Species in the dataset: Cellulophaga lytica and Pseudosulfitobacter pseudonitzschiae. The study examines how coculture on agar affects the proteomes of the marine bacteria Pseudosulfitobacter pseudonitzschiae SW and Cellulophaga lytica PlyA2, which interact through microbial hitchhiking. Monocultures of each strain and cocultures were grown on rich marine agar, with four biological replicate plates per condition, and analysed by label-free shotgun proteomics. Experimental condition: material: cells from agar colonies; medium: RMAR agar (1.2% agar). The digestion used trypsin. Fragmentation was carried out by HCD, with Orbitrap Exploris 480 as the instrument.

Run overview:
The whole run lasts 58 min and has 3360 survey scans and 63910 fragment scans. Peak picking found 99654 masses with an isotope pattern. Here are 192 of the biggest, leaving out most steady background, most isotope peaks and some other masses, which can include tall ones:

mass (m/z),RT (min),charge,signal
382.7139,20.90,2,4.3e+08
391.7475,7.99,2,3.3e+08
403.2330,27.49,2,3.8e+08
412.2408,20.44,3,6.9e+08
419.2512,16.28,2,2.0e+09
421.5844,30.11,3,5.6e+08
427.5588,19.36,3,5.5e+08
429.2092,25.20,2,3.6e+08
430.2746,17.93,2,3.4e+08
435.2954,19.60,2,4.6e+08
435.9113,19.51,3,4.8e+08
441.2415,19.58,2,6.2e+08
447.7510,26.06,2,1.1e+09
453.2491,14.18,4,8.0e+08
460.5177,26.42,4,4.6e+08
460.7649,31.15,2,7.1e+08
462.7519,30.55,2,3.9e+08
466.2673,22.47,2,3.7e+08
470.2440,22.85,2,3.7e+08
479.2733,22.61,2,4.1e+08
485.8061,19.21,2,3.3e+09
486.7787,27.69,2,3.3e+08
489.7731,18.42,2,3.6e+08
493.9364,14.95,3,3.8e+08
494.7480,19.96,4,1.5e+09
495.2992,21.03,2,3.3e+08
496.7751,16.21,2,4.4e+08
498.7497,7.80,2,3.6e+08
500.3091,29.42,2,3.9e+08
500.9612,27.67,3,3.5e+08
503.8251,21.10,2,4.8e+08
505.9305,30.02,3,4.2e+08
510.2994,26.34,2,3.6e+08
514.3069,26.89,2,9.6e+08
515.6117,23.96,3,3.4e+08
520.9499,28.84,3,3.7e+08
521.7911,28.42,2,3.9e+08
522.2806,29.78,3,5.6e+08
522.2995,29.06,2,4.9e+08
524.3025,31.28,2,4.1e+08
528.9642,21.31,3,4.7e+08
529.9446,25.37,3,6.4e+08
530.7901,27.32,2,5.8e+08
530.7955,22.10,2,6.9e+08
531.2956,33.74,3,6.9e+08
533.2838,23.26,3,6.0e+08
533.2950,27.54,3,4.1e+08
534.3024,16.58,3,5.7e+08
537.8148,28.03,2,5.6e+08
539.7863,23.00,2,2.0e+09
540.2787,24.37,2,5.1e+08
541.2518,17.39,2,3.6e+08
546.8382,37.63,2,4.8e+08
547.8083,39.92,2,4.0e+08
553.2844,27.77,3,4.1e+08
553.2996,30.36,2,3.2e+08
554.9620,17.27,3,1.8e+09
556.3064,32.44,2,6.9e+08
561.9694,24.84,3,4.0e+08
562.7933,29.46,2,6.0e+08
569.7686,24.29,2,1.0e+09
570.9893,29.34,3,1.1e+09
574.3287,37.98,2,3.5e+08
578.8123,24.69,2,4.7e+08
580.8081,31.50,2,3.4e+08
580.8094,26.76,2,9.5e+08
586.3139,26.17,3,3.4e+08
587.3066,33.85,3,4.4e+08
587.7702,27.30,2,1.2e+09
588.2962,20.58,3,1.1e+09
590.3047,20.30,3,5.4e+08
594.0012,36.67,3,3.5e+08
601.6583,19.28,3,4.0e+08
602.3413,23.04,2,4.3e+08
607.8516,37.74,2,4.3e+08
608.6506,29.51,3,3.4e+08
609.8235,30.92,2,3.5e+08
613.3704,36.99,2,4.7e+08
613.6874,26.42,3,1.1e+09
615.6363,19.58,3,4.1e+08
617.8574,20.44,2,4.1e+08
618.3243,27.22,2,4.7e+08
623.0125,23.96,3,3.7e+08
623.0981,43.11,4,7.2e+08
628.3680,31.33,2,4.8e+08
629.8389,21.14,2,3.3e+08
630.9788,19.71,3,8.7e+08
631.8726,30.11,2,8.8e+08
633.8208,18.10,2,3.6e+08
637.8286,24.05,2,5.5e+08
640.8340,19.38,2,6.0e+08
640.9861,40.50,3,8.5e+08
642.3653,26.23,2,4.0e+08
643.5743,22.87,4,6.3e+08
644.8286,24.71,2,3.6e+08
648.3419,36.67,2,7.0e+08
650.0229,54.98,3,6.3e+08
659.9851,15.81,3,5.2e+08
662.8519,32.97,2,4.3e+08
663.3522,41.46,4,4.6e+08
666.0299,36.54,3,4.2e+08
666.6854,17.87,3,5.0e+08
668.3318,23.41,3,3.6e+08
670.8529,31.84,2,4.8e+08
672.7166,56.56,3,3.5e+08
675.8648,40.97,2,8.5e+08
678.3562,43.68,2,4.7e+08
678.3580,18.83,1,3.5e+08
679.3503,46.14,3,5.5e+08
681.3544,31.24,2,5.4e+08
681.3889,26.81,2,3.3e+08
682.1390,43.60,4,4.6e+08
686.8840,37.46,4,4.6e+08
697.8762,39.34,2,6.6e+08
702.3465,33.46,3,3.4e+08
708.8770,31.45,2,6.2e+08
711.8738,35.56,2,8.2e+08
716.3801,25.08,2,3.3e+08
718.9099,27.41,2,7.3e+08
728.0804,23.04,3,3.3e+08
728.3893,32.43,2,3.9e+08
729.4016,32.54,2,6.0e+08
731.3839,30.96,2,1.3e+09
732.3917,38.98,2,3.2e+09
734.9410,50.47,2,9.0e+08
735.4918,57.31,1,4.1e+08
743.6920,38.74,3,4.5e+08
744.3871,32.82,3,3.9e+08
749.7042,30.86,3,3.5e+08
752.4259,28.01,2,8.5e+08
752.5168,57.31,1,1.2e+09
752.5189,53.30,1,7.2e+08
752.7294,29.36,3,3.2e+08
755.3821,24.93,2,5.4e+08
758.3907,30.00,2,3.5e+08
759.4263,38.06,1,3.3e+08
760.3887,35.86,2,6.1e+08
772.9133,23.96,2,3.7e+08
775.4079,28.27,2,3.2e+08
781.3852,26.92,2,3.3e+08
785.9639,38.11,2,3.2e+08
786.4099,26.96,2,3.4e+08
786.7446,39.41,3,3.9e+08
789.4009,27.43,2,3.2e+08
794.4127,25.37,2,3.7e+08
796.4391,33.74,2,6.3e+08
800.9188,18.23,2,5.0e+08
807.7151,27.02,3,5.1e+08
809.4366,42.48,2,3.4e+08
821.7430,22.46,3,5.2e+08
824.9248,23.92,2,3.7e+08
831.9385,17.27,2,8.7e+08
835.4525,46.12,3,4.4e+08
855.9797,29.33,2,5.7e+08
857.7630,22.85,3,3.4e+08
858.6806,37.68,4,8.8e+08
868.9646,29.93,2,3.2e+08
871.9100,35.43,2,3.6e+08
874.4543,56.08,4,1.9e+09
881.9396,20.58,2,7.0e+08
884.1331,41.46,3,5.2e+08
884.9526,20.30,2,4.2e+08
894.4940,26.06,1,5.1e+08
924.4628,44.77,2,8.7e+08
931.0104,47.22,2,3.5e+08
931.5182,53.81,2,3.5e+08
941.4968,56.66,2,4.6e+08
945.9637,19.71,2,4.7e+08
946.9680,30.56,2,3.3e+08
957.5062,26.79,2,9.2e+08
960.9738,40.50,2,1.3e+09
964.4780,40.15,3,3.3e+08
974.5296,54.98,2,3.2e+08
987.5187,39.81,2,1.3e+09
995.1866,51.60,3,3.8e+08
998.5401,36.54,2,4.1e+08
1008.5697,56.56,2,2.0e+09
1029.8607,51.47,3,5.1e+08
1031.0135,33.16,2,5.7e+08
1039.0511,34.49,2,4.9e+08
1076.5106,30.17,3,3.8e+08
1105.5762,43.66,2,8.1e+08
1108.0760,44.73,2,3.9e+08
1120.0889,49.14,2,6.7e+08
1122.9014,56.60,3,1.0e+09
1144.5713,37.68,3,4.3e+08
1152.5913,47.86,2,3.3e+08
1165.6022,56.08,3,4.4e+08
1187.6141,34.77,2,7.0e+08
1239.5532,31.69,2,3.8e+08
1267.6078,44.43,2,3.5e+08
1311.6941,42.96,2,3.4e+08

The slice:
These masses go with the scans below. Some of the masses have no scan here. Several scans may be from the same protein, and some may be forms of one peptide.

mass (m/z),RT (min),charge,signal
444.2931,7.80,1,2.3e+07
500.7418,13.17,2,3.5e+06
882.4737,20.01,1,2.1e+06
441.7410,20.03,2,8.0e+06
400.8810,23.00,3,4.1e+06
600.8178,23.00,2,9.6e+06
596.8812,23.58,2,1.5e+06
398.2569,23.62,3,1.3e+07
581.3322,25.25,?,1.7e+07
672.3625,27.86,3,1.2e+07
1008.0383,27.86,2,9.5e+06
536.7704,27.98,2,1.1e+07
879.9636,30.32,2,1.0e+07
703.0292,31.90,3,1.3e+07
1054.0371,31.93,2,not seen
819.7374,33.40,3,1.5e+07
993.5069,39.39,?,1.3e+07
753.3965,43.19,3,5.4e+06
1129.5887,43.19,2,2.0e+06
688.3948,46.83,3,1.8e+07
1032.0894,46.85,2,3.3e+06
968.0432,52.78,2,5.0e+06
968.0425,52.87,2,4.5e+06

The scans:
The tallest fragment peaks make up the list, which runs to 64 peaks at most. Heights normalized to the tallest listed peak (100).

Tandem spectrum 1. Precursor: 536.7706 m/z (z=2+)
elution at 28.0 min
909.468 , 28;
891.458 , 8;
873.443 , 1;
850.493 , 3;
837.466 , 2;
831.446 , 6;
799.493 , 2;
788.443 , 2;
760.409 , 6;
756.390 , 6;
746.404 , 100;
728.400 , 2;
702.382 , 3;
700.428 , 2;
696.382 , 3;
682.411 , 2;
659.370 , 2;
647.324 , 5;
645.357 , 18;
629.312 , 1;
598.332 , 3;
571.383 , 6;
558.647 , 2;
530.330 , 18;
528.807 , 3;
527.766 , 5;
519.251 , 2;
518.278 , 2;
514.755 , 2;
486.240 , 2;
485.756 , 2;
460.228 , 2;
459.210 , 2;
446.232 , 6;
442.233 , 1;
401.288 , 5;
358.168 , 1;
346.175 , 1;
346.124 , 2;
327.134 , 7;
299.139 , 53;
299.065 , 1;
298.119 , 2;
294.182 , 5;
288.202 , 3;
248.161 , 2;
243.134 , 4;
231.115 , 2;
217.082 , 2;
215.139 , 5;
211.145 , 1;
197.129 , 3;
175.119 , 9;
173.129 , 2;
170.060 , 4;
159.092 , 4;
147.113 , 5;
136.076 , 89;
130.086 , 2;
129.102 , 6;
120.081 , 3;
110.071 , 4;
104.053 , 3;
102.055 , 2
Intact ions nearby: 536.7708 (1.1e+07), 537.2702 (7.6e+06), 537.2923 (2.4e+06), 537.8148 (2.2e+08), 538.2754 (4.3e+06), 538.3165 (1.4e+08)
Call: YYTDELLR, 99%
From: Regulatory protein MerR (Celly_0456, F0R9G9)
Matched peaks: 102.055 is imm. E | 136.076 is imm. Y | 175.119 is y1 | 215.139 is internal EL-CO | 217.082 is internal TD | 243.134 is internal EL | 288.202 is y2 | 299.139 is a2 | 327.134 is b2 | 346.124 is internal TDE | 401.288 is y3 | 446.232 is y7-H2O^2+ | 459.210 is internal TDEL | 527.766 is prec-H2O^2+ | 530.330 is y4 | 645.357 is y5 | 728.400 is y6-H2O | 746.404 is y6 | 891.458 is y7-H2O | 909.468 is y7

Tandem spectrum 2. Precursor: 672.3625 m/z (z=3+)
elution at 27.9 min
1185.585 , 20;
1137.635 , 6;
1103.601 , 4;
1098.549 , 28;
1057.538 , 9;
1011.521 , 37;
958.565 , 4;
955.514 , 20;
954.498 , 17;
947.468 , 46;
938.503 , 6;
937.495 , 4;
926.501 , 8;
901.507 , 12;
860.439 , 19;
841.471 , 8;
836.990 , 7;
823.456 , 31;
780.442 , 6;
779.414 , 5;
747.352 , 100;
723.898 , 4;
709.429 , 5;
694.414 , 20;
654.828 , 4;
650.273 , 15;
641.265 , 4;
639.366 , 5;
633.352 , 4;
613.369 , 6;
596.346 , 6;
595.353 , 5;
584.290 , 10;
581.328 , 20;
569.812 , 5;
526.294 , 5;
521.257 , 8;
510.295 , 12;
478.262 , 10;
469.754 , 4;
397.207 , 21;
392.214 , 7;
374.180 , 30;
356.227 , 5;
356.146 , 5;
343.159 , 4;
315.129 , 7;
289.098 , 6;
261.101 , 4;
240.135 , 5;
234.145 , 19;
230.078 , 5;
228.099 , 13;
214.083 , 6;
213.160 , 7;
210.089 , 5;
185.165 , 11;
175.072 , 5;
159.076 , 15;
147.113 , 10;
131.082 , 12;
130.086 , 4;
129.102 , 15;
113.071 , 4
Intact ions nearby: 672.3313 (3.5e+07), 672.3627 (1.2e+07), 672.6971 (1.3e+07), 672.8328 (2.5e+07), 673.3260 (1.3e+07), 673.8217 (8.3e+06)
Call: QKVVSAIDNLSLPEESASK, 99%
From: Regulatory protein MerR (Celly_0456, F0R9G9)
Matched peaks: 129.102 is y1-H2O | 130.086 is y1-NH3 | 147.113 is y1 | 230.078 is internal DN | 234.145 is y2 | 240.135 is b2-NH3 | 343.159 is internal IDN | 356.146 is internal PEE | 356.227 is b3 | 374.180 is y7^2+ | 392.214 is y4 | 469.754 is b9-NH3^2+ | 478.262 is b9^2+ | 521.257 is y5 | 526.294 is b10-NH3^2+ | 569.812 is b11-NH3^2+ | 595.353 is b6-H2O | 596.346 is b6-NH3 | 613.369 is b6 | 709.429 is b7-NH3 | 747.352 is y7 | 841.471 is b8 | 860.439 is y8 | 938.503 is b9-NH3 | 947.468 is y9 | 955.514 is b9 | 1137.635 is b11-H2O
Probable second peptide in the scan: ASSSGMELALYSK, 2+, precursor 672.33. Ions: 159.076 is b2 | 397.207 is y3 | 510.295 is y4 | 581.328 is y5 | 694.414 is y6 | 823.456 is y7 | 954.498 is y8 | 1011.521 is y9 | 1098.549 is y10 | 1185.585 is y11

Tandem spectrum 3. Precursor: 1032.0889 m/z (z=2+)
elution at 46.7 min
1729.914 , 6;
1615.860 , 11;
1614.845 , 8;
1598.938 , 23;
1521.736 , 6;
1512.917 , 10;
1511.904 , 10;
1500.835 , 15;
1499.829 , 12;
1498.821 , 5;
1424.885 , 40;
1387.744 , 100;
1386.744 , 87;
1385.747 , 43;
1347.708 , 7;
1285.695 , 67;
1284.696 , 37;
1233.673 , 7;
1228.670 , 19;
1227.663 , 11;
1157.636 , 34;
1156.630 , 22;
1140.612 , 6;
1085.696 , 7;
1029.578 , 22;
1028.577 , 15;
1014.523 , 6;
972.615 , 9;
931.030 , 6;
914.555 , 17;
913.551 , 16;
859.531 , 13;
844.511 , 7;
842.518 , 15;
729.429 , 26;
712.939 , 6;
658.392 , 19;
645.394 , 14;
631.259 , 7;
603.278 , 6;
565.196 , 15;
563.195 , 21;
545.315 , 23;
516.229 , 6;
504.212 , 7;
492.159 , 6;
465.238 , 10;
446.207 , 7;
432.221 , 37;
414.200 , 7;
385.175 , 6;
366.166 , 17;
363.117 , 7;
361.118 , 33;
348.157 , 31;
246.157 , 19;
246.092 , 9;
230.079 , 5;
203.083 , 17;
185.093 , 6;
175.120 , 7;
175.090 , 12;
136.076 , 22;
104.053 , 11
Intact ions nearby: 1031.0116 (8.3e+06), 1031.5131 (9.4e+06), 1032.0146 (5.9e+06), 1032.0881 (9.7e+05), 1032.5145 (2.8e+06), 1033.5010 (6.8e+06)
Call: TTYVSSPLELITILQEKK, 99%
From: Regulatory protein MerR (Celly_0456, F0R9G9)
Matched peaks: 136.076 is imm. Y | 185.093 is b2-H2O | 348.157 is b3-H2O | 366.166 is b3 | 465.238 is b4 | 645.394 is y5 | 712.939 is y12^2+ | 859.531 is y7 | 931.030 is y16^2+ | 972.615 is y8 | 1085.696 is y9 | 1424.885 is y12 | 1511.904 is y13 | 1512.917 is y13 M+1 | 1598.938 is y14
Probable second peptide in the scan: AMMNDITGAQDALALLGEAR, 2+, precursor 1031.01. Ions: 175.120 is y1 | 203.083 is b2 | 246.157 is y2 | 432.221 is y4 | 563.195 is b5 | 658.392 is y6 | 729.429 is y7 | 913.551 is y9 | 1028.577 is y10 | 1156.630 is y11 | 1284.696 is y13 | 1385.747 is y14 | 1498.821 is y15

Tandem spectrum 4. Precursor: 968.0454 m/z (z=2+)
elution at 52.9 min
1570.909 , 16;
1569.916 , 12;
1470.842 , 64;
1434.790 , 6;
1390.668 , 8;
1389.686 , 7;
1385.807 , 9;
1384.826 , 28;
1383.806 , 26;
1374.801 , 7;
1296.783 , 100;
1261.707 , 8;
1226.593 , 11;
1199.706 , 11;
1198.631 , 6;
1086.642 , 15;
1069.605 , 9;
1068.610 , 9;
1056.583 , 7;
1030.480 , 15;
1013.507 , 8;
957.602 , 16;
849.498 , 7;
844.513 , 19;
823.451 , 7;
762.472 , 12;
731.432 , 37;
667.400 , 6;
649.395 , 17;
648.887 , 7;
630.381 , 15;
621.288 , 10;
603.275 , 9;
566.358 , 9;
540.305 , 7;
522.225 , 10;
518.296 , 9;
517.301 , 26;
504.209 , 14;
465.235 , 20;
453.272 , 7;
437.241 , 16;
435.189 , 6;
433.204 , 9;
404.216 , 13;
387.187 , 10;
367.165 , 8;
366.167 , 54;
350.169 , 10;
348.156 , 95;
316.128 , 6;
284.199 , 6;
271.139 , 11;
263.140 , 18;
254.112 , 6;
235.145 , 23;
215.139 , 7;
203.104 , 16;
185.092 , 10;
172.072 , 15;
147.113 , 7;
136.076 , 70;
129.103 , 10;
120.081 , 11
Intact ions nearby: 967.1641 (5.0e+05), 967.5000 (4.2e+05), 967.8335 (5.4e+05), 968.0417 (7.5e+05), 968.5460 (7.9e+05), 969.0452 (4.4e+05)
Compared with scan 3, the neutral mass is about 128.09 Da lighter. Shared peaks include that scan's b3 and b4. Moved by the same mass: scan 3's y5 to 517.301 (y4 here), y7 to 731.432 (y6 here), y8 to 844.513 (y7 here), y9 to 957.602 (y8 here), y12 to 1296.783 (y11 here).
Call: TTYVSSPLELITILQEK, 99%
From: Regulatory protein MerR (Celly_0456, F0R9G9)
Matched peaks: 129.103 is y1-H2O | 136.076 is imm. Y | 147.113 is y1 | 185.092 is b2-H2O | 203.104 is b2 | 215.139 is internal IT | 235.145 is internal YV-CO | 263.140 is internal YV | 348.156 is b3-H2O | 350.169 is internal YVS | 366.167 is b3 | 387.187 is y3-NH3 | 404.216 is y3 | 437.241 is a4 | 453.272 is internal PLEL | 465.235 is b4 | 517.301 is y4 | 566.358 is internal PLELI | 621.288 is b6-H2O | 630.381 is y5 | 648.887 is y11^2+ | 667.400 is internal PLELIT | 731.432 is y6 | 844.513 is y7 | 957.602 is y8 | 1069.605 is y9-NH3 | 1086.642 is y9 | 1296.783 is y11 | 1383.806 is y12 | 1470.842 is y13 | 1569.916 is y14 | 1570.909 is y14 M+1

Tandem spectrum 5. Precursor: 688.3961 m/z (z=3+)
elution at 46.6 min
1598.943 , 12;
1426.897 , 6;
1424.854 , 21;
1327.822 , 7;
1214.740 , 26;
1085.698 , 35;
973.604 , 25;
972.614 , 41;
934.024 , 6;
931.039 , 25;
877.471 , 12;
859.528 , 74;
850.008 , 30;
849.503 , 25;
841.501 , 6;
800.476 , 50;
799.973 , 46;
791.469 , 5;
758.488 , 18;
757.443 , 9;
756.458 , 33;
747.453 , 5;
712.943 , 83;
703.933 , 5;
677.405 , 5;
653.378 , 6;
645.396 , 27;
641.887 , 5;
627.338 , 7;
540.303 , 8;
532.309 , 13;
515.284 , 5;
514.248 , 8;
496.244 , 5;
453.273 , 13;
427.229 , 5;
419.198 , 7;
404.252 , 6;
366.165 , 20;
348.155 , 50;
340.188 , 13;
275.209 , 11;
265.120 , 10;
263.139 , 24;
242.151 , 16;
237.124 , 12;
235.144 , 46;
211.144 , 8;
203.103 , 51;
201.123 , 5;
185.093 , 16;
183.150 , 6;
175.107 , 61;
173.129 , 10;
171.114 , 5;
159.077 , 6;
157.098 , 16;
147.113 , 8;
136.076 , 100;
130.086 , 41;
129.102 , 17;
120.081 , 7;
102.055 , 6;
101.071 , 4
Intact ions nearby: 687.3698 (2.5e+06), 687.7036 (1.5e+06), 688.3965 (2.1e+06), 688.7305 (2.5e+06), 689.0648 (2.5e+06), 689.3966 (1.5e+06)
Same neutral mass as scan 3, in a different charge state and at about the same time. Recurring here: scan 3's b3, y5, y7, y8, y9, y12^2+, y14 and y16^2+.
Call: TTYVSSPLELITILQEKK, 99%
From: Regulatory protein MerR (Celly_0456, F0R9G9)
Matched peaks: 101.071 is imm. Q | 102.055 is imm. E | 129.102 is y1-H2O | 130.086 is y1-NH3 | 136.076 is imm. Y | 147.113 is y1 | 175.107 is a2 | 183.150 is internal PL-CO | 185.093 is b2-H2O | 203.103 is b2 | 211.144 is internal PL | 235.144 is internal YV-CO | 237.124 is internal TY-CO | 242.151 is internal LQ | 263.139 is internal YV | 265.120 is internal TY | 275.209 is y2 | 340.188 is internal PLE | 348.155 is b3-H2O | 366.165 is b3 | 404.252 is y3 | 453.273 is internal PLEL | 515.284 is y4-NH3 | 532.309 is y4 | 645.396 is y5 | 703.933 is y12-H2O^2+ | 712.943 is y12^2+ | 747.453 is y13-H2O^2+ | 756.458 is y13^2+ | 791.469 is y14-NH3^2+ | 799.973 is y14^2+ | 800.476 is y14^2+ M+1 | 849.503 is y15^2+ | 850.008 is y15^2+ M+1 | 859.528 is y7 | 931.039 is y16^2+ | 972.614 is y8 | 1085.698 is y9 | 1214.740 is y10 | 1327.822 is y11 | 1598.943 is y14

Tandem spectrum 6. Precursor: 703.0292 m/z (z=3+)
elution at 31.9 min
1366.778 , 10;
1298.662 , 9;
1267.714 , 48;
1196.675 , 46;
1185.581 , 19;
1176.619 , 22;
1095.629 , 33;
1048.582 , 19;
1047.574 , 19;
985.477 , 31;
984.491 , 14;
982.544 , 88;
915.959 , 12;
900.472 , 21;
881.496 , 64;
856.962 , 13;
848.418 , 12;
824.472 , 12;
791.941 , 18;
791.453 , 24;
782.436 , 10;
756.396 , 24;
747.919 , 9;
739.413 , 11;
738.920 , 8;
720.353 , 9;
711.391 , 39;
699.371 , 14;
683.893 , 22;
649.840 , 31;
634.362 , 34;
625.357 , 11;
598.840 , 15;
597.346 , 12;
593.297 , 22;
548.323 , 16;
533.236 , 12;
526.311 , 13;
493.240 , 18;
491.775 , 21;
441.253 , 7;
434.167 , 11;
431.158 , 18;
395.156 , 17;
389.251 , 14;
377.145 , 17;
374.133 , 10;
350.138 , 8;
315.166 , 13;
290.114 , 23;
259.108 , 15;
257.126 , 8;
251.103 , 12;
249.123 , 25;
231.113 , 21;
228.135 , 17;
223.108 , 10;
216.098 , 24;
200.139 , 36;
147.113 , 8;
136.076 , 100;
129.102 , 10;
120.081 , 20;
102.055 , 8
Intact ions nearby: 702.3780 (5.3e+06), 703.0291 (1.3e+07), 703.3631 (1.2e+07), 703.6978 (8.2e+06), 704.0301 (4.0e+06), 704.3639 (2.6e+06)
Call: GSYSMSQVATLTGINAHTLR, 99%
From: Regulatory protein MerR (Celly_0456, F0R9G9)
Matched peaks: 136.076 is imm. Y | 200.139 is internal QV-CO | 216.098 is internal SQ | 223.108 is internal SY-CO | 228.135 is internal QV | 251.103 is internal SY | 290.114 is b3-H2O | 315.166 is internal SQV | 377.145 is b4-H2O | 389.251 is y3 | 395.156 is b4 | 441.253 is y8^2+ | 491.775 is y9^2+ | 526.311 is y4 | 548.323 is y10^2+ | 597.346 is y5 | 598.840 is y11^2+ | 625.357 is y12-H2O^2+ | 634.362 is y12^2+ | 683.893 is y13^2+ | 711.391 is y6 | 738.920 is y14-H2O^2+ | 739.413 is y14-NH3^2+ | 747.919 is y14^2+ | 782.436 is y15-H2O^2+ | 824.472 is y7 | 856.962 is y16^2+ | 881.496 is y8 | 900.472 is y17^2+ | 982.544 is y9 | 1095.629 is y10 | 1196.675 is y11 | 1267.714 is y12 | 1366.778 is y13

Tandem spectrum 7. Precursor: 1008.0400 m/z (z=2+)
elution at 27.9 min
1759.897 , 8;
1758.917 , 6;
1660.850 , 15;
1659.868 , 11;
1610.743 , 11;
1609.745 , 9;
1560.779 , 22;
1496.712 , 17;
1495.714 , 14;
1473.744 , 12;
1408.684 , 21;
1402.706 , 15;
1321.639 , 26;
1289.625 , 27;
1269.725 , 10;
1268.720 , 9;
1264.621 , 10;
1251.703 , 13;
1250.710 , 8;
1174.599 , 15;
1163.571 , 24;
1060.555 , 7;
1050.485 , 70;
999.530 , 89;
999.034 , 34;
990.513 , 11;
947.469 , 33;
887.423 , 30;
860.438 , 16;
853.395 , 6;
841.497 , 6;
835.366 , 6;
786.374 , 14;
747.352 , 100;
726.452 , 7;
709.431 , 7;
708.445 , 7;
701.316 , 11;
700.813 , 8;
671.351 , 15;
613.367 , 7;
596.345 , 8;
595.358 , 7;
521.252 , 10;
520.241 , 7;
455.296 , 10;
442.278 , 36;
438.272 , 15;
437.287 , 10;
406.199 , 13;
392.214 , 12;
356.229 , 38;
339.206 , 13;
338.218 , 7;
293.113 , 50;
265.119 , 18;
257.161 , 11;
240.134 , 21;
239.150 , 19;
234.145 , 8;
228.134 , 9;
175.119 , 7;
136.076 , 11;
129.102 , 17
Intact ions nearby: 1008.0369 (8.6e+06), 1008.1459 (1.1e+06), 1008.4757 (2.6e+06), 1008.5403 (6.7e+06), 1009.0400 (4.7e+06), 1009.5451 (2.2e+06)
The same neutral mass as scan 2, in a different charge state and at about the same time. The peaks in common include scan 2's b3, b6, y2, y4, y5, y7, y8 and y9.
Call: QKVVSAIDNLSLPEESASK, 99%
From: Regulatory protein MerR (Celly_0456, F0R9G9)
Matched peaks: 129.102 is y1-H2O | 228.134 is internal NL | 234.145 is y2 | 239.150 is b2-H2O | 240.134 is b2-NH3 | 257.161 is b2 | 338.218 is b3-H2O | 339.206 is b3-NH3 | 356.229 is b3 | 392.214 is y4 | 437.287 is b4-H2O | 438.272 is b4-NH3 | 455.296 is b4 | 521.252 is y5 | 595.358 is b6-H2O | 596.345 is b6-NH3 | 613.367 is b6 | 708.445 is b7-H2O | 709.431 is b7-NH3 | 726.452 is b7 | 747.352 is y7 | 860.438 is y8 | 947.469 is y9 | 999.034 is prec-H2O^2+ | 999.530 is prec-NH3^2+ | 1060.555 is y10 | 1174.599 is y11 | 1250.710 is b12-H2O | 1251.703 is b12-NH3 | 1268.720 is b12 | 1269.725 is b12 M+1 | 1289.625 is y12 | 1402.706 is y13 | 1473.744 is y14 | 1560.779 is y15 | 1758.917 is y17

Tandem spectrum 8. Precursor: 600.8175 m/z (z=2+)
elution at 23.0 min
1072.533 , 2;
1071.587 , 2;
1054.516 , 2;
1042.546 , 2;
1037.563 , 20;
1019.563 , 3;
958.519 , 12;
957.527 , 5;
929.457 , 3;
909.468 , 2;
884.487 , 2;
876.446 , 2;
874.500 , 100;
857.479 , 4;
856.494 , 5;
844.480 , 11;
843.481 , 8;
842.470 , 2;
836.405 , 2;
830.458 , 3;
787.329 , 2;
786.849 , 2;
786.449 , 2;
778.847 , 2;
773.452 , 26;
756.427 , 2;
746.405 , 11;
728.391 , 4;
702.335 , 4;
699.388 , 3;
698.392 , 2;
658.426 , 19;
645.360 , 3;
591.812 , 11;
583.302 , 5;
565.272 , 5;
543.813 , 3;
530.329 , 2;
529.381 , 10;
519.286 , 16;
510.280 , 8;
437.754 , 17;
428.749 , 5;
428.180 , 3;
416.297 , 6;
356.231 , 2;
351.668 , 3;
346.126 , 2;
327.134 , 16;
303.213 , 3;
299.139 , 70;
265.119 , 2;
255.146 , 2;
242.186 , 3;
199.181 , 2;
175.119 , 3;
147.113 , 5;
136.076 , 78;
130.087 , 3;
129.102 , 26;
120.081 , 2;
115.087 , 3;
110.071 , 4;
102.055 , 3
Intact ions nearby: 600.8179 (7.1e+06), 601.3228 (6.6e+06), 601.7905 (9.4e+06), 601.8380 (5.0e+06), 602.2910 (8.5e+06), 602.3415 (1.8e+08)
Against scan 1, the neutral mass is about 128.09 Da heavier. Shared peaks include scan 1's b2. Shifted by that mass: that scan's y1 to 303.213 (y2 here), y2 to 416.297 (y3 here), y3 to 529.381 (y4 here), y4 to 658.426 (y5 here), y5 to 773.452 (y6 here).
Call: YYTDELLRK, 99%
From: Regulatory protein MerR (Celly_0456, F0R9G9)
Matched peaks: 102.055 is imm. E | 129.102 is y1-H2O | 130.087 is y1-NH3 | 136.076 is imm. Y | 147.113 is y1 | 265.119 is internal YT | 299.139 is a2 | 303.213 is y2 | 327.134 is b2 | 346.126 is internal TDE | 416.297 is y3 | 428.180 is b3 | 428.749 is y7-H2O^2+ | 437.754 is y7^2+ | 510.280 is y8-H2O^2+ | 519.286 is y8^2+ | 529.381 is y4 | 591.812 is prec-H2O^2+ | 658.426 is y5 | 756.427 is y6-NH3 | 773.452 is y6 | 856.494 is y7-H2O | 857.479 is y7-NH3 | 874.500 is y7 | 1037.563 is y8 | 1054.516 is b8

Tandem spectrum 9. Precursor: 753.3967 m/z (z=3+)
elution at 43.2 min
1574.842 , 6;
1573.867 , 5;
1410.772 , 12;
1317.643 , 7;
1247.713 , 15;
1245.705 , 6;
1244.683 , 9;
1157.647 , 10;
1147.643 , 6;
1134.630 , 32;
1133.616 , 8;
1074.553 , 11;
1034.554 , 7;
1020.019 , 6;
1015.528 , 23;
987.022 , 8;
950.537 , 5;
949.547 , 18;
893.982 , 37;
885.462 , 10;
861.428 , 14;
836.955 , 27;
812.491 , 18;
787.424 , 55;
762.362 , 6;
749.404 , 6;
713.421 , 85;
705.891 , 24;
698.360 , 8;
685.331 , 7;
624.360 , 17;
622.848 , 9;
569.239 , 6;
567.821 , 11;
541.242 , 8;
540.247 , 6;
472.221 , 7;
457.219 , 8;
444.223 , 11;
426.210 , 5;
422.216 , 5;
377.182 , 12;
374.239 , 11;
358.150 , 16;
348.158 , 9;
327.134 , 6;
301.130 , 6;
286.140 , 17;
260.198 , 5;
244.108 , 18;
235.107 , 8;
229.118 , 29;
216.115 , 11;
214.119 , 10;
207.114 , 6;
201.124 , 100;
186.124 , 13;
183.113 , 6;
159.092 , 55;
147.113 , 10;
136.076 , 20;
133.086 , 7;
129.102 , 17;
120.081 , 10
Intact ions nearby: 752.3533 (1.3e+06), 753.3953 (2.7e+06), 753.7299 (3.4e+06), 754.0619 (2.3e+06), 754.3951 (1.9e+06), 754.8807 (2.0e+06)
Call: DLGWNVYYLGQHVPLENLK, 99%
From: Regulatory protein MerR (Celly_0456, F0R9G9)
Matched peaks: 129.102 is y1-H2O | 136.076 is imm. Y | 147.113 is y1 | 159.092 is imm. W | 186.124 is internal NV-CO | 201.124 is a2 | 214.119 is internal NV | 216.115 is internal GW-CO | 229.118 is b2 | 244.108 is internal GW | 260.198 is y2 | 286.140 is b3 | 301.130 is internal WN | 327.134 is internal YY | 358.150 is internal GWN | 374.239 is y3 | 377.182 is internal NVY | 422.216 is internal GQHV | 444.223 is a4 | 457.219 is internal GWNV | 472.221 is b4 | 540.247 is internal NVYY | 567.821 is y10^2+ | 569.239 is b5-NH3 | 624.360 is y11^2+ | 685.331 is b6 | 705.891 is y12^2+ | 713.421 is y6 | 787.424 is y13^2+ | 812.491 is y7 | 836.955 is y14^2+ | 885.462 is y15-NH3^2+ | 893.982 is y15^2+ | 949.547 is y8 | 987.022 is y16^2+ | 1015.528 is y17^2+ | 1134.630 is y10 | 1247.713 is y11 | 1410.772 is y12

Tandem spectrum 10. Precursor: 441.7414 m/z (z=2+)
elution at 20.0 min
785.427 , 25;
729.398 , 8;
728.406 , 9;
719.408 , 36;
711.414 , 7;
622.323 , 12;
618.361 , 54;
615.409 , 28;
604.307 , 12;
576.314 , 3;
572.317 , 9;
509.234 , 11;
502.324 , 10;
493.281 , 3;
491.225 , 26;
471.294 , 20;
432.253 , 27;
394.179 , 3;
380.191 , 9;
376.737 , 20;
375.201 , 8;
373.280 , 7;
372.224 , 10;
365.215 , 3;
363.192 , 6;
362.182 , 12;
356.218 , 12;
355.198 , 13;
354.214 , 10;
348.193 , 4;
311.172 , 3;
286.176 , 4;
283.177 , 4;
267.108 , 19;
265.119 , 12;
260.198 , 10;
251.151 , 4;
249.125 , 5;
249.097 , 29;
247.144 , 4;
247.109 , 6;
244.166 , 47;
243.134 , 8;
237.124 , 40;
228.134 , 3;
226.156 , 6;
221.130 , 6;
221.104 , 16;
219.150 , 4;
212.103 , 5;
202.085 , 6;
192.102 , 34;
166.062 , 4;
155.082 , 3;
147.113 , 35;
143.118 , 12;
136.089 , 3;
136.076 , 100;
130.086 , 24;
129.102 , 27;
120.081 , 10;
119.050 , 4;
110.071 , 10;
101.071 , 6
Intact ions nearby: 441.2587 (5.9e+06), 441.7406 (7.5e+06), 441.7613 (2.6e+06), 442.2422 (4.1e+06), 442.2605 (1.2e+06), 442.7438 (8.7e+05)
Call: YTFVQPK, 99%
From: Regulatory protein MerR (Celly_0456, F0R9G9)
Matched peaks: 101.071 is imm. Q | 120.081 is imm. F | 129.102 is y1-H2O | 130.086 is y1-NH3 | 136.076 is imm. Y | 147.113 is y1 | 219.150 is internal FV-CO | 221.130 is internal TF-CO | 226.156 is y2-H2O | 228.134 is internal VQ | 237.124 is a2 | 244.166 is y2 | 247.109 is b2-H2O | 247.144 is internal FV | 249.125 is internal TF | 265.119 is b2 | 348.193 is internal TFV | 354.214 is y3-H2O | 355.198 is y3-NH3 | 372.224 is y3 | 375.201 is internal FVQ | 394.179 is b3-H2O | 471.294 is y4 | 618.361 is y5 | 719.408 is y6

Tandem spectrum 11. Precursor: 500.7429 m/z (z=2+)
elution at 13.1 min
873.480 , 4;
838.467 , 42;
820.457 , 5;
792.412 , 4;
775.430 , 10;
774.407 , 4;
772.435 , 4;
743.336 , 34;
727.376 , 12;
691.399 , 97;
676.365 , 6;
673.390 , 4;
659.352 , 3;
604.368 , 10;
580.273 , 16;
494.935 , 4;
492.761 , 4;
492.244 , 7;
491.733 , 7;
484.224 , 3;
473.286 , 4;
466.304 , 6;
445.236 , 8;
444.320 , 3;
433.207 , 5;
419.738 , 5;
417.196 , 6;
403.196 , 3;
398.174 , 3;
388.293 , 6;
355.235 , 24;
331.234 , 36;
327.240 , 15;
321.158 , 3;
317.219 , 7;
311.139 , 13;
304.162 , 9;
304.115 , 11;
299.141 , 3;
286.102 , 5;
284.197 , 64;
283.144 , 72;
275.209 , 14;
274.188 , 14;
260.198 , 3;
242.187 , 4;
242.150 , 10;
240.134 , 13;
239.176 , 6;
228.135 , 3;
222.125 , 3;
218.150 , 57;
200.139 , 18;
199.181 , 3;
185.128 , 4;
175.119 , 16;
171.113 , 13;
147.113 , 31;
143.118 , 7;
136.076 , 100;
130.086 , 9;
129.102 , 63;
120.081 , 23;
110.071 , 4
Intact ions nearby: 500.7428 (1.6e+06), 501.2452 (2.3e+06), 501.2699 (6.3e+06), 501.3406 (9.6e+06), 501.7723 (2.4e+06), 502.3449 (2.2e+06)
Call: EKYFEER, 99%
From: Regulatory protein MerR (Celly_0456, F0R9G9)
Matched peaks: 120.081 is imm. F | 136.076 is imm. Y | 175.119 is y1 | 240.134 is b2-H2O | 304.162 is y2 | 403.196 is b3-H2O | 433.207 is y3 | 491.733 is prec-H2O^2+ | 580.273 is y4 | 743.336 is y5
Probable second peptide in the scan: YFSSEIKK, 2+, precursor 501.27. Ions: 147.113 is y1 | 275.209 is y2 | 311.139 is b2 | 388.293 is y3 | 398.174 is b3 | 604.368 is y5 | 691.399 is y6 | 838.467 is y7

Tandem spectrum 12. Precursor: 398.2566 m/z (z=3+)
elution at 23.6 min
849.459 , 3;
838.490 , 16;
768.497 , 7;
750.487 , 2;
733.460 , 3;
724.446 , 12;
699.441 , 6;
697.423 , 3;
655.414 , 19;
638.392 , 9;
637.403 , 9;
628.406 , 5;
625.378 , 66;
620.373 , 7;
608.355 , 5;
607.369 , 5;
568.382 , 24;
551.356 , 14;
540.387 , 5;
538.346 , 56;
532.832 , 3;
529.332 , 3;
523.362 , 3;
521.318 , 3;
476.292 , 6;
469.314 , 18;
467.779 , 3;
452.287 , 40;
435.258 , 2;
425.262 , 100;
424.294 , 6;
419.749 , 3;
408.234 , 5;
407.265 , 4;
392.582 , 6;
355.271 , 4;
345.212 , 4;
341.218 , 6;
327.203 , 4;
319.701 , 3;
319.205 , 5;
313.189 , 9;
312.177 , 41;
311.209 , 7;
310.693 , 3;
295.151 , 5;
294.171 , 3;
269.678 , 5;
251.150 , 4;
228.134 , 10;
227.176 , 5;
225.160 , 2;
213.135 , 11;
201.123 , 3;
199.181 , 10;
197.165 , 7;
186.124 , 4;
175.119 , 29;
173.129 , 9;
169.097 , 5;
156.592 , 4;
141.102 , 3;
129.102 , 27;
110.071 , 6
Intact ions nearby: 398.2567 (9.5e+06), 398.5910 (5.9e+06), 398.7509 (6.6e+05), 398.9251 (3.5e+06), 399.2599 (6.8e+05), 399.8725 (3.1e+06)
Call: KLLNVSILHR, 99%
From: Regulatory protein MerR (Celly_0456, F0R9G9)
Matched peaks: 110.071 is imm. H | 156.592 is y2^2+ | 173.129 is internal SI-CO | 175.119 is y1 | 199.181 is internal LL-CO | 201.123 is internal SI | 213.135 is y3^2+ | 225.160 is b2-NH3 | 227.176 is internal LL | 228.134 is internal LN | 251.150 is internal LH | 269.678 is y4^2+ | 295.151 is y2-NH3 | 312.177 is y2 | 319.205 is b6-H2O^2+ | 319.701 is b6-NH3^2+ | 327.203 is internal LNV | 341.218 is internal LLN | 355.271 is b3 | 392.582 is prec-NH3^3+ | 408.234 is y3-NH3 | 419.749 is y7^2+ | 425.262 is y3 | 452.287 is b4-NH3 | 467.779 is y8-NH3^2+ | 469.314 is b4 | 476.292 is y8^2+ | 521.318 is y4-NH3 | 532.832 is y9^2+ | 538.346 is y4 | 540.387 is a5 | 551.356 is b5-NH3 | 568.382 is b5 | 607.369 is y5-H2O | 608.355 is y5-NH3 | 625.378 is y5 | 637.403 is b6-H2O | 638.392 is b6-NH3 | 655.414 is b6 | 724.446 is y6 | 750.487 is b7-H2O | 768.497 is b7 | 838.490 is y7

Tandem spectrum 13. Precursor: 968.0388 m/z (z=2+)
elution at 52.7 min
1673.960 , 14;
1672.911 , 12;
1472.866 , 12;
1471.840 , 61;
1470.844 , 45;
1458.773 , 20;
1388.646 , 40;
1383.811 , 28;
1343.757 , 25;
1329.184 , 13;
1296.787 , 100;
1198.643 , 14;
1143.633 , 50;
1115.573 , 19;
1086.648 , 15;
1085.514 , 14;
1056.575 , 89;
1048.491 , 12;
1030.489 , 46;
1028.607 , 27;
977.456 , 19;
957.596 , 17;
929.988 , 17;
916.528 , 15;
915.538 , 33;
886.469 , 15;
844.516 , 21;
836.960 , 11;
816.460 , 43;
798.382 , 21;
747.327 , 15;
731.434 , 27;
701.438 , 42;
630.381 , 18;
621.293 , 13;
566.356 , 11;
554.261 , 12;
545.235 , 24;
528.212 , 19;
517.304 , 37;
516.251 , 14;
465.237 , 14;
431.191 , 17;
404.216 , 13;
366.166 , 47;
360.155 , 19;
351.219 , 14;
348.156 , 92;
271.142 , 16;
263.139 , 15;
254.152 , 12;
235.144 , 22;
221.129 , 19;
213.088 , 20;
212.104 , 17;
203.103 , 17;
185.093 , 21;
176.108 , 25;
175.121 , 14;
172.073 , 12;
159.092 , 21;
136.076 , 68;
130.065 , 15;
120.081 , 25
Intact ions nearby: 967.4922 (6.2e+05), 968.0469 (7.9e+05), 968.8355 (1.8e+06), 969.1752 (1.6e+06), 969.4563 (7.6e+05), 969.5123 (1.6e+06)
The same precursor as scan 4 and at about the same time. Shared peaks include that scan's y5, y6, y7, y8, y9, y11, y12 and y13.
Call: TTYVSSPLELITILQEK, 99%
From: Regulatory protein MerR (Celly_0456, F0R9G9)
Matched peaks: 136.076 is imm. Y | 185.093 is b2-H2O | 203.103 is b2 | 348.156 is b3-H2O | 366.166 is b3 | 404.216 is y3 | 465.237 is b4 | 517.304 is y4 | 566.356 is internal PLELI | 621.293 is b6-H2O | 630.381 is y5 | 731.434 is y6 | 844.516 is y7 | 957.596 is y8 | 1086.648 is y9 | 1296.787 is y11 | 1383.811 is y12 | 1470.844 is y13 | 1471.840 is y13 M+1
Probable second peptide in the scan: FTPDFANPGVWTIDSIDLVDGEIKVR, 3+, precursor 968.84. Ions: 175.121 is y1 | 816.460 is y7 | 1028.607 is y9 | 1143.633 is y10 | 1343.757 is y12 | 1672.911 is y15

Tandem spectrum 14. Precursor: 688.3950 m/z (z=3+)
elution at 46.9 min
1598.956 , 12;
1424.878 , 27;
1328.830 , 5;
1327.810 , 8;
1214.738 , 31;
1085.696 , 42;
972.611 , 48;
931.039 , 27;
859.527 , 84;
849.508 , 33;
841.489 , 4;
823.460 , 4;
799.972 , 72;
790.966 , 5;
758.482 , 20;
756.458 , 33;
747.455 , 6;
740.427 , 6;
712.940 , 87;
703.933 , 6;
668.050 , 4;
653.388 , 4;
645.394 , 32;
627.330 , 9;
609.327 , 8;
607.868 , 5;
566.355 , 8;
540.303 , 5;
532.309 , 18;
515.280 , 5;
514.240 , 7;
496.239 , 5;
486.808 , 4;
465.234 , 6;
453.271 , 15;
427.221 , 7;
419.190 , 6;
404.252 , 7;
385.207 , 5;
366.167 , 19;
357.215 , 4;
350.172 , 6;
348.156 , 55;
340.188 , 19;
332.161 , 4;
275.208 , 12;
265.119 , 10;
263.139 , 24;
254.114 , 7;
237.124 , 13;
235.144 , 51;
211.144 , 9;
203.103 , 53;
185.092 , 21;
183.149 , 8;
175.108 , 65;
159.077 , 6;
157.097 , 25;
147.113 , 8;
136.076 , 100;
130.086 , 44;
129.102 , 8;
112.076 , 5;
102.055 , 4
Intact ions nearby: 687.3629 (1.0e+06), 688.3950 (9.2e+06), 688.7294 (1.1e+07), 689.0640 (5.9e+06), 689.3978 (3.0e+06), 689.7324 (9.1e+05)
Same neutral mass as scan 3, at another charge and at about the same time. Shared peaks include that scan's b4, y5, y7, y8, y9, y12, y12^2+ and y16^2+.
Call: TTYVSSPLELITILQEKK, 99%
From: Regulatory protein MerR (Celly_0456, F0R9G9)
Matched peaks: 102.055 is imm. E | 129.102 is y1-H2O | 130.086 is y1-NH3 | 136.076 is imm. Y | 147.113 is y1 | 175.108 is a2 | 183.149 is internal PL-CO | 185.092 is b2-H2O | 203.103 is b2 | 211.144 is internal PL | 235.144 is internal YV-CO | 237.124 is internal TY-CO | 263.139 is internal YV | 265.119 is internal TY | 275.208 is y2 | 332.161 is internal YVS-H2O | 340.188 is internal PLE | 348.156 is b3-H2O | 350.172 is internal YVS | 366.167 is b3 | 385.207 is internal SSPL | 404.252 is y3 | 427.221 is internal SPLE | 453.271 is internal PLEL | 465.234 is b4 | 486.808 is y8^2+ | 515.280 is y4-NH3 | 532.309 is y4 | 566.355 is internal PLELI | 607.868 is y10^2+ | 645.394 is y5 | 703.933 is y12-H2O^2+ | 712.940 is y12^2+ | 747.455 is y13-H2O^2+ | 756.458 is y13^2+ | 758.482 is y6 | 790.966 is y14-H2O^2+ | 799.972 is y14^2+ | 849.508 is y15^2+ | 859.527 is y7 | 931.039 is y16^2+ | 972.611 is y8 | 1085.696 is y9 | 1214.738 is y10 | 1327.810 is y11 | 1424.878 is y12

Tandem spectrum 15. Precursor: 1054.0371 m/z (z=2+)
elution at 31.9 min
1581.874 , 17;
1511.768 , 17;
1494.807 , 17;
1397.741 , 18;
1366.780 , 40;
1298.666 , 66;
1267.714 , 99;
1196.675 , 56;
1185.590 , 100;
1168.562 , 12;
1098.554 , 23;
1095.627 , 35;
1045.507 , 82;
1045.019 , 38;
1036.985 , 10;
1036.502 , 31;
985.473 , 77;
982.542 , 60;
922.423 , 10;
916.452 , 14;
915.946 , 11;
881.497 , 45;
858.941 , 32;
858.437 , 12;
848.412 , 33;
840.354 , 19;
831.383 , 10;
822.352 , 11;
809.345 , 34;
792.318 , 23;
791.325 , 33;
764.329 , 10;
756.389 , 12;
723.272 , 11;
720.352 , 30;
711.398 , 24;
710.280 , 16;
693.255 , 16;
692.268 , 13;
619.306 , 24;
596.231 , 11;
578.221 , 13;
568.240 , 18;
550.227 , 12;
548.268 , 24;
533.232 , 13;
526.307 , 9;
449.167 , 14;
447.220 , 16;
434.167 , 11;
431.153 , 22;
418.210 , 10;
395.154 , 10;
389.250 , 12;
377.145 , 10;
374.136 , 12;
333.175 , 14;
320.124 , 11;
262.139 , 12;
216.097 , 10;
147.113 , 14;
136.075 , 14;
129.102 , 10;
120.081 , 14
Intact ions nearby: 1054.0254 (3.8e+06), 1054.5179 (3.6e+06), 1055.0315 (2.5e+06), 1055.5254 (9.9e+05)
Same neutral mass as scan 6, at another charge and at about the same time. Recurring here: scan 6's y4, y6, y8, y9, y10, y11, y12 and y13.
Call: GSYSMSQVATLTGINAHTLR, 99%
From: Regulatory protein MerR (Celly_0456, F0R9G9)
Matched peaks: 136.075 is imm. Y | 377.145 is b4-H2O | 389.250 is y3 | 395.154 is b4 | 526.307 is y4 | 711.398 is y6 | 723.272 is b7-H2O | 822.352 is b8-H2O | 840.354 is b8 | 881.497 is y8 | 982.542 is y9 | 1045.019 is prec-H2O^2+ | 1095.627 is y10 | 1196.675 is y11 | 1267.714 is y12 | 1366.780 is y13 | 1581.874 is y15

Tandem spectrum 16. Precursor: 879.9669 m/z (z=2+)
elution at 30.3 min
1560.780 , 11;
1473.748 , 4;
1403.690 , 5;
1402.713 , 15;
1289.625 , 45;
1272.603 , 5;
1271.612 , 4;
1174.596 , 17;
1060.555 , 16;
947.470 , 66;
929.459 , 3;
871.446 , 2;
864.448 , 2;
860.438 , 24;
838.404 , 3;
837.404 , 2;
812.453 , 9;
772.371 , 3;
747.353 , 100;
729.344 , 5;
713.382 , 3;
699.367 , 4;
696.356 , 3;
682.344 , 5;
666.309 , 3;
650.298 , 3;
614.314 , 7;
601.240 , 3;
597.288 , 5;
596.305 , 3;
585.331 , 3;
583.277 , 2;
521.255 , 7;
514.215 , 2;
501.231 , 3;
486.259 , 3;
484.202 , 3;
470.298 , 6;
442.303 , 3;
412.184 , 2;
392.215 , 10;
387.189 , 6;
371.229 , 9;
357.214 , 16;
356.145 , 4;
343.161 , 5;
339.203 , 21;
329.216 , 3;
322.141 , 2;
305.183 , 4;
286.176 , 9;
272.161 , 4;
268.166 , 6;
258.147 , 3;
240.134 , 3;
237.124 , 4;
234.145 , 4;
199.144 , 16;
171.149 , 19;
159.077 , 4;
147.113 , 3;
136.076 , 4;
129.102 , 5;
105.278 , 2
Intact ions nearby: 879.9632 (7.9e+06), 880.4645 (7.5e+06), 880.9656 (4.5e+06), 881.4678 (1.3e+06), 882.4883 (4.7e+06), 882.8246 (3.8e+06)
Compared with scan 7, this peptide measures about 256.15 Da lighter. Shared peaks include that scan's y8, y9, y10, y11, y12, y13, y14 and y15. Shifted by that mass: that scan's b4 to 199.144 (b2 here), b6 to 357.214 (b4 here), b7 to 470.298 (b5 here).
Call: VVSAIDNLSLPEESASK, 90%
From: Regulatory protein MerR (Celly_0456, F0R9G9)
Matched peaks: 129.102 is y1-H2O | 147.113 is y1 | 159.077 is internal SA | 171.149 is a2 | 199.144 is b2 | 234.145 is y2 | 240.134 is internal VSA-H2O | 258.147 is internal VSA | 268.166 is b3-H2O | 272.161 is internal SAI | 286.176 is b3 | 305.183 is y3 | 339.203 is b4-H2O | 343.161 is internal IDN | 356.145 is internal PEE | 357.214 is b4 | 371.229 is internal VSAI | 387.189 is internal SAID | 392.215 is y4 | 442.303 is a5 | 470.298 is b5 | 514.215 is internal PEESA | 521.255 is y5 | 585.331 is b6 | 650.298 is y6 | 682.344 is b7-NH3 | 699.367 is b7 | 729.344 is y7-H2O | 747.353 is y7 | 812.453 is b8 | 860.438 is y8 | 871.446 is prec-NH3^2+ | 929.459 is y9-H2O | 947.470 is y9 | 1060.555 is y10 | 1174.596 is y11 | 1271.612 is y12-H2O | 1272.603 is y12-NH3 | 1289.625 is y12 | 1402.713 is y13 | 1473.748 is y14 | 1560.780 is y15

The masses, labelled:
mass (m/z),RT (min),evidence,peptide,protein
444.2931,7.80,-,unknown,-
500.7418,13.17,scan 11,EKYFEER,Regulatory protein MerR (F0R9G9)
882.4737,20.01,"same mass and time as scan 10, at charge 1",YTFVQPK,Regulatory protein MerR (F0R9G9)
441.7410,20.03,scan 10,YTFVQPK,Regulatory protein MerR (F0R9G9)
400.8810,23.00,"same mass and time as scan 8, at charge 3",YYTDELLRK,Regulatory protein MerR (F0R9G9)
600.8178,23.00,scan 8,YYTDELLRK,Regulatory protein MerR (F0R9G9)
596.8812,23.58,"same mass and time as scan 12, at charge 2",KLLNVSILHR,Regulatory protein MerR (F0R9G9)
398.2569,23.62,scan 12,KLLNVSILHR,Regulatory protein MerR (F0R9G9)
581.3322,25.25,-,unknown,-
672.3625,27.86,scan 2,QKVVSAIDNLSLPEESASK,Regulatory protein MerR (F0R9G9)
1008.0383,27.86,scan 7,QKVVSAIDNLSLPEESASK,Regulatory protein MerR (F0R9G9)
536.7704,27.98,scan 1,YYTDELLR,Regulatory protein MerR (F0R9G9)
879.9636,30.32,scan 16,VVSAIDNLSLPEESASK,Regulatory protein MerR (F0R9G9)
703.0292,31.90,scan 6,GSYSMSQVATLTGINAHTLR,Regulatory protein MerR (F0R9G9)
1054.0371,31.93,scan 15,GSYSMSQVATLTGINAHTLR,Regulatory protein MerR (F0R9G9)
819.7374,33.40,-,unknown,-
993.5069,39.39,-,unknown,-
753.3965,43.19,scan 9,DLGWNVYYLGQHVPLENLK,Regulatory protein MerR (F0R9G9)
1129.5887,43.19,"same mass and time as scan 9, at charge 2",DLGWNVYYLGQHVPLENLK,Regulatory protein MerR (F0R9G9)
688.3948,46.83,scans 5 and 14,TTYVSSPLELITILQEKK,Regulatory protein MerR (F0R9G9)
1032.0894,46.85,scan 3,TTYVSSPLELITILQEKK,Regulatory protein MerR (F0R9G9)
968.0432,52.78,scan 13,TTYVSSPLELITILQEK,Regulatory protein MerR (F0R9G9)
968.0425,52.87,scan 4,TTYVSSPLELITILQEK,Regulatory protein MerR (F0R9G9)

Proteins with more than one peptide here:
- Scans 1, 2, 3, 4, 5, 6, 7, 8, 9, 10, 11, 12, 13, 14, 15 and 16: 11 peptides of Regulatory protein MerR (Celly_0456, F0R9G9). These scans cover residues 2-21, 27-33, 41-58, 157-175, 199-217 and 266-290 of its 290 residues.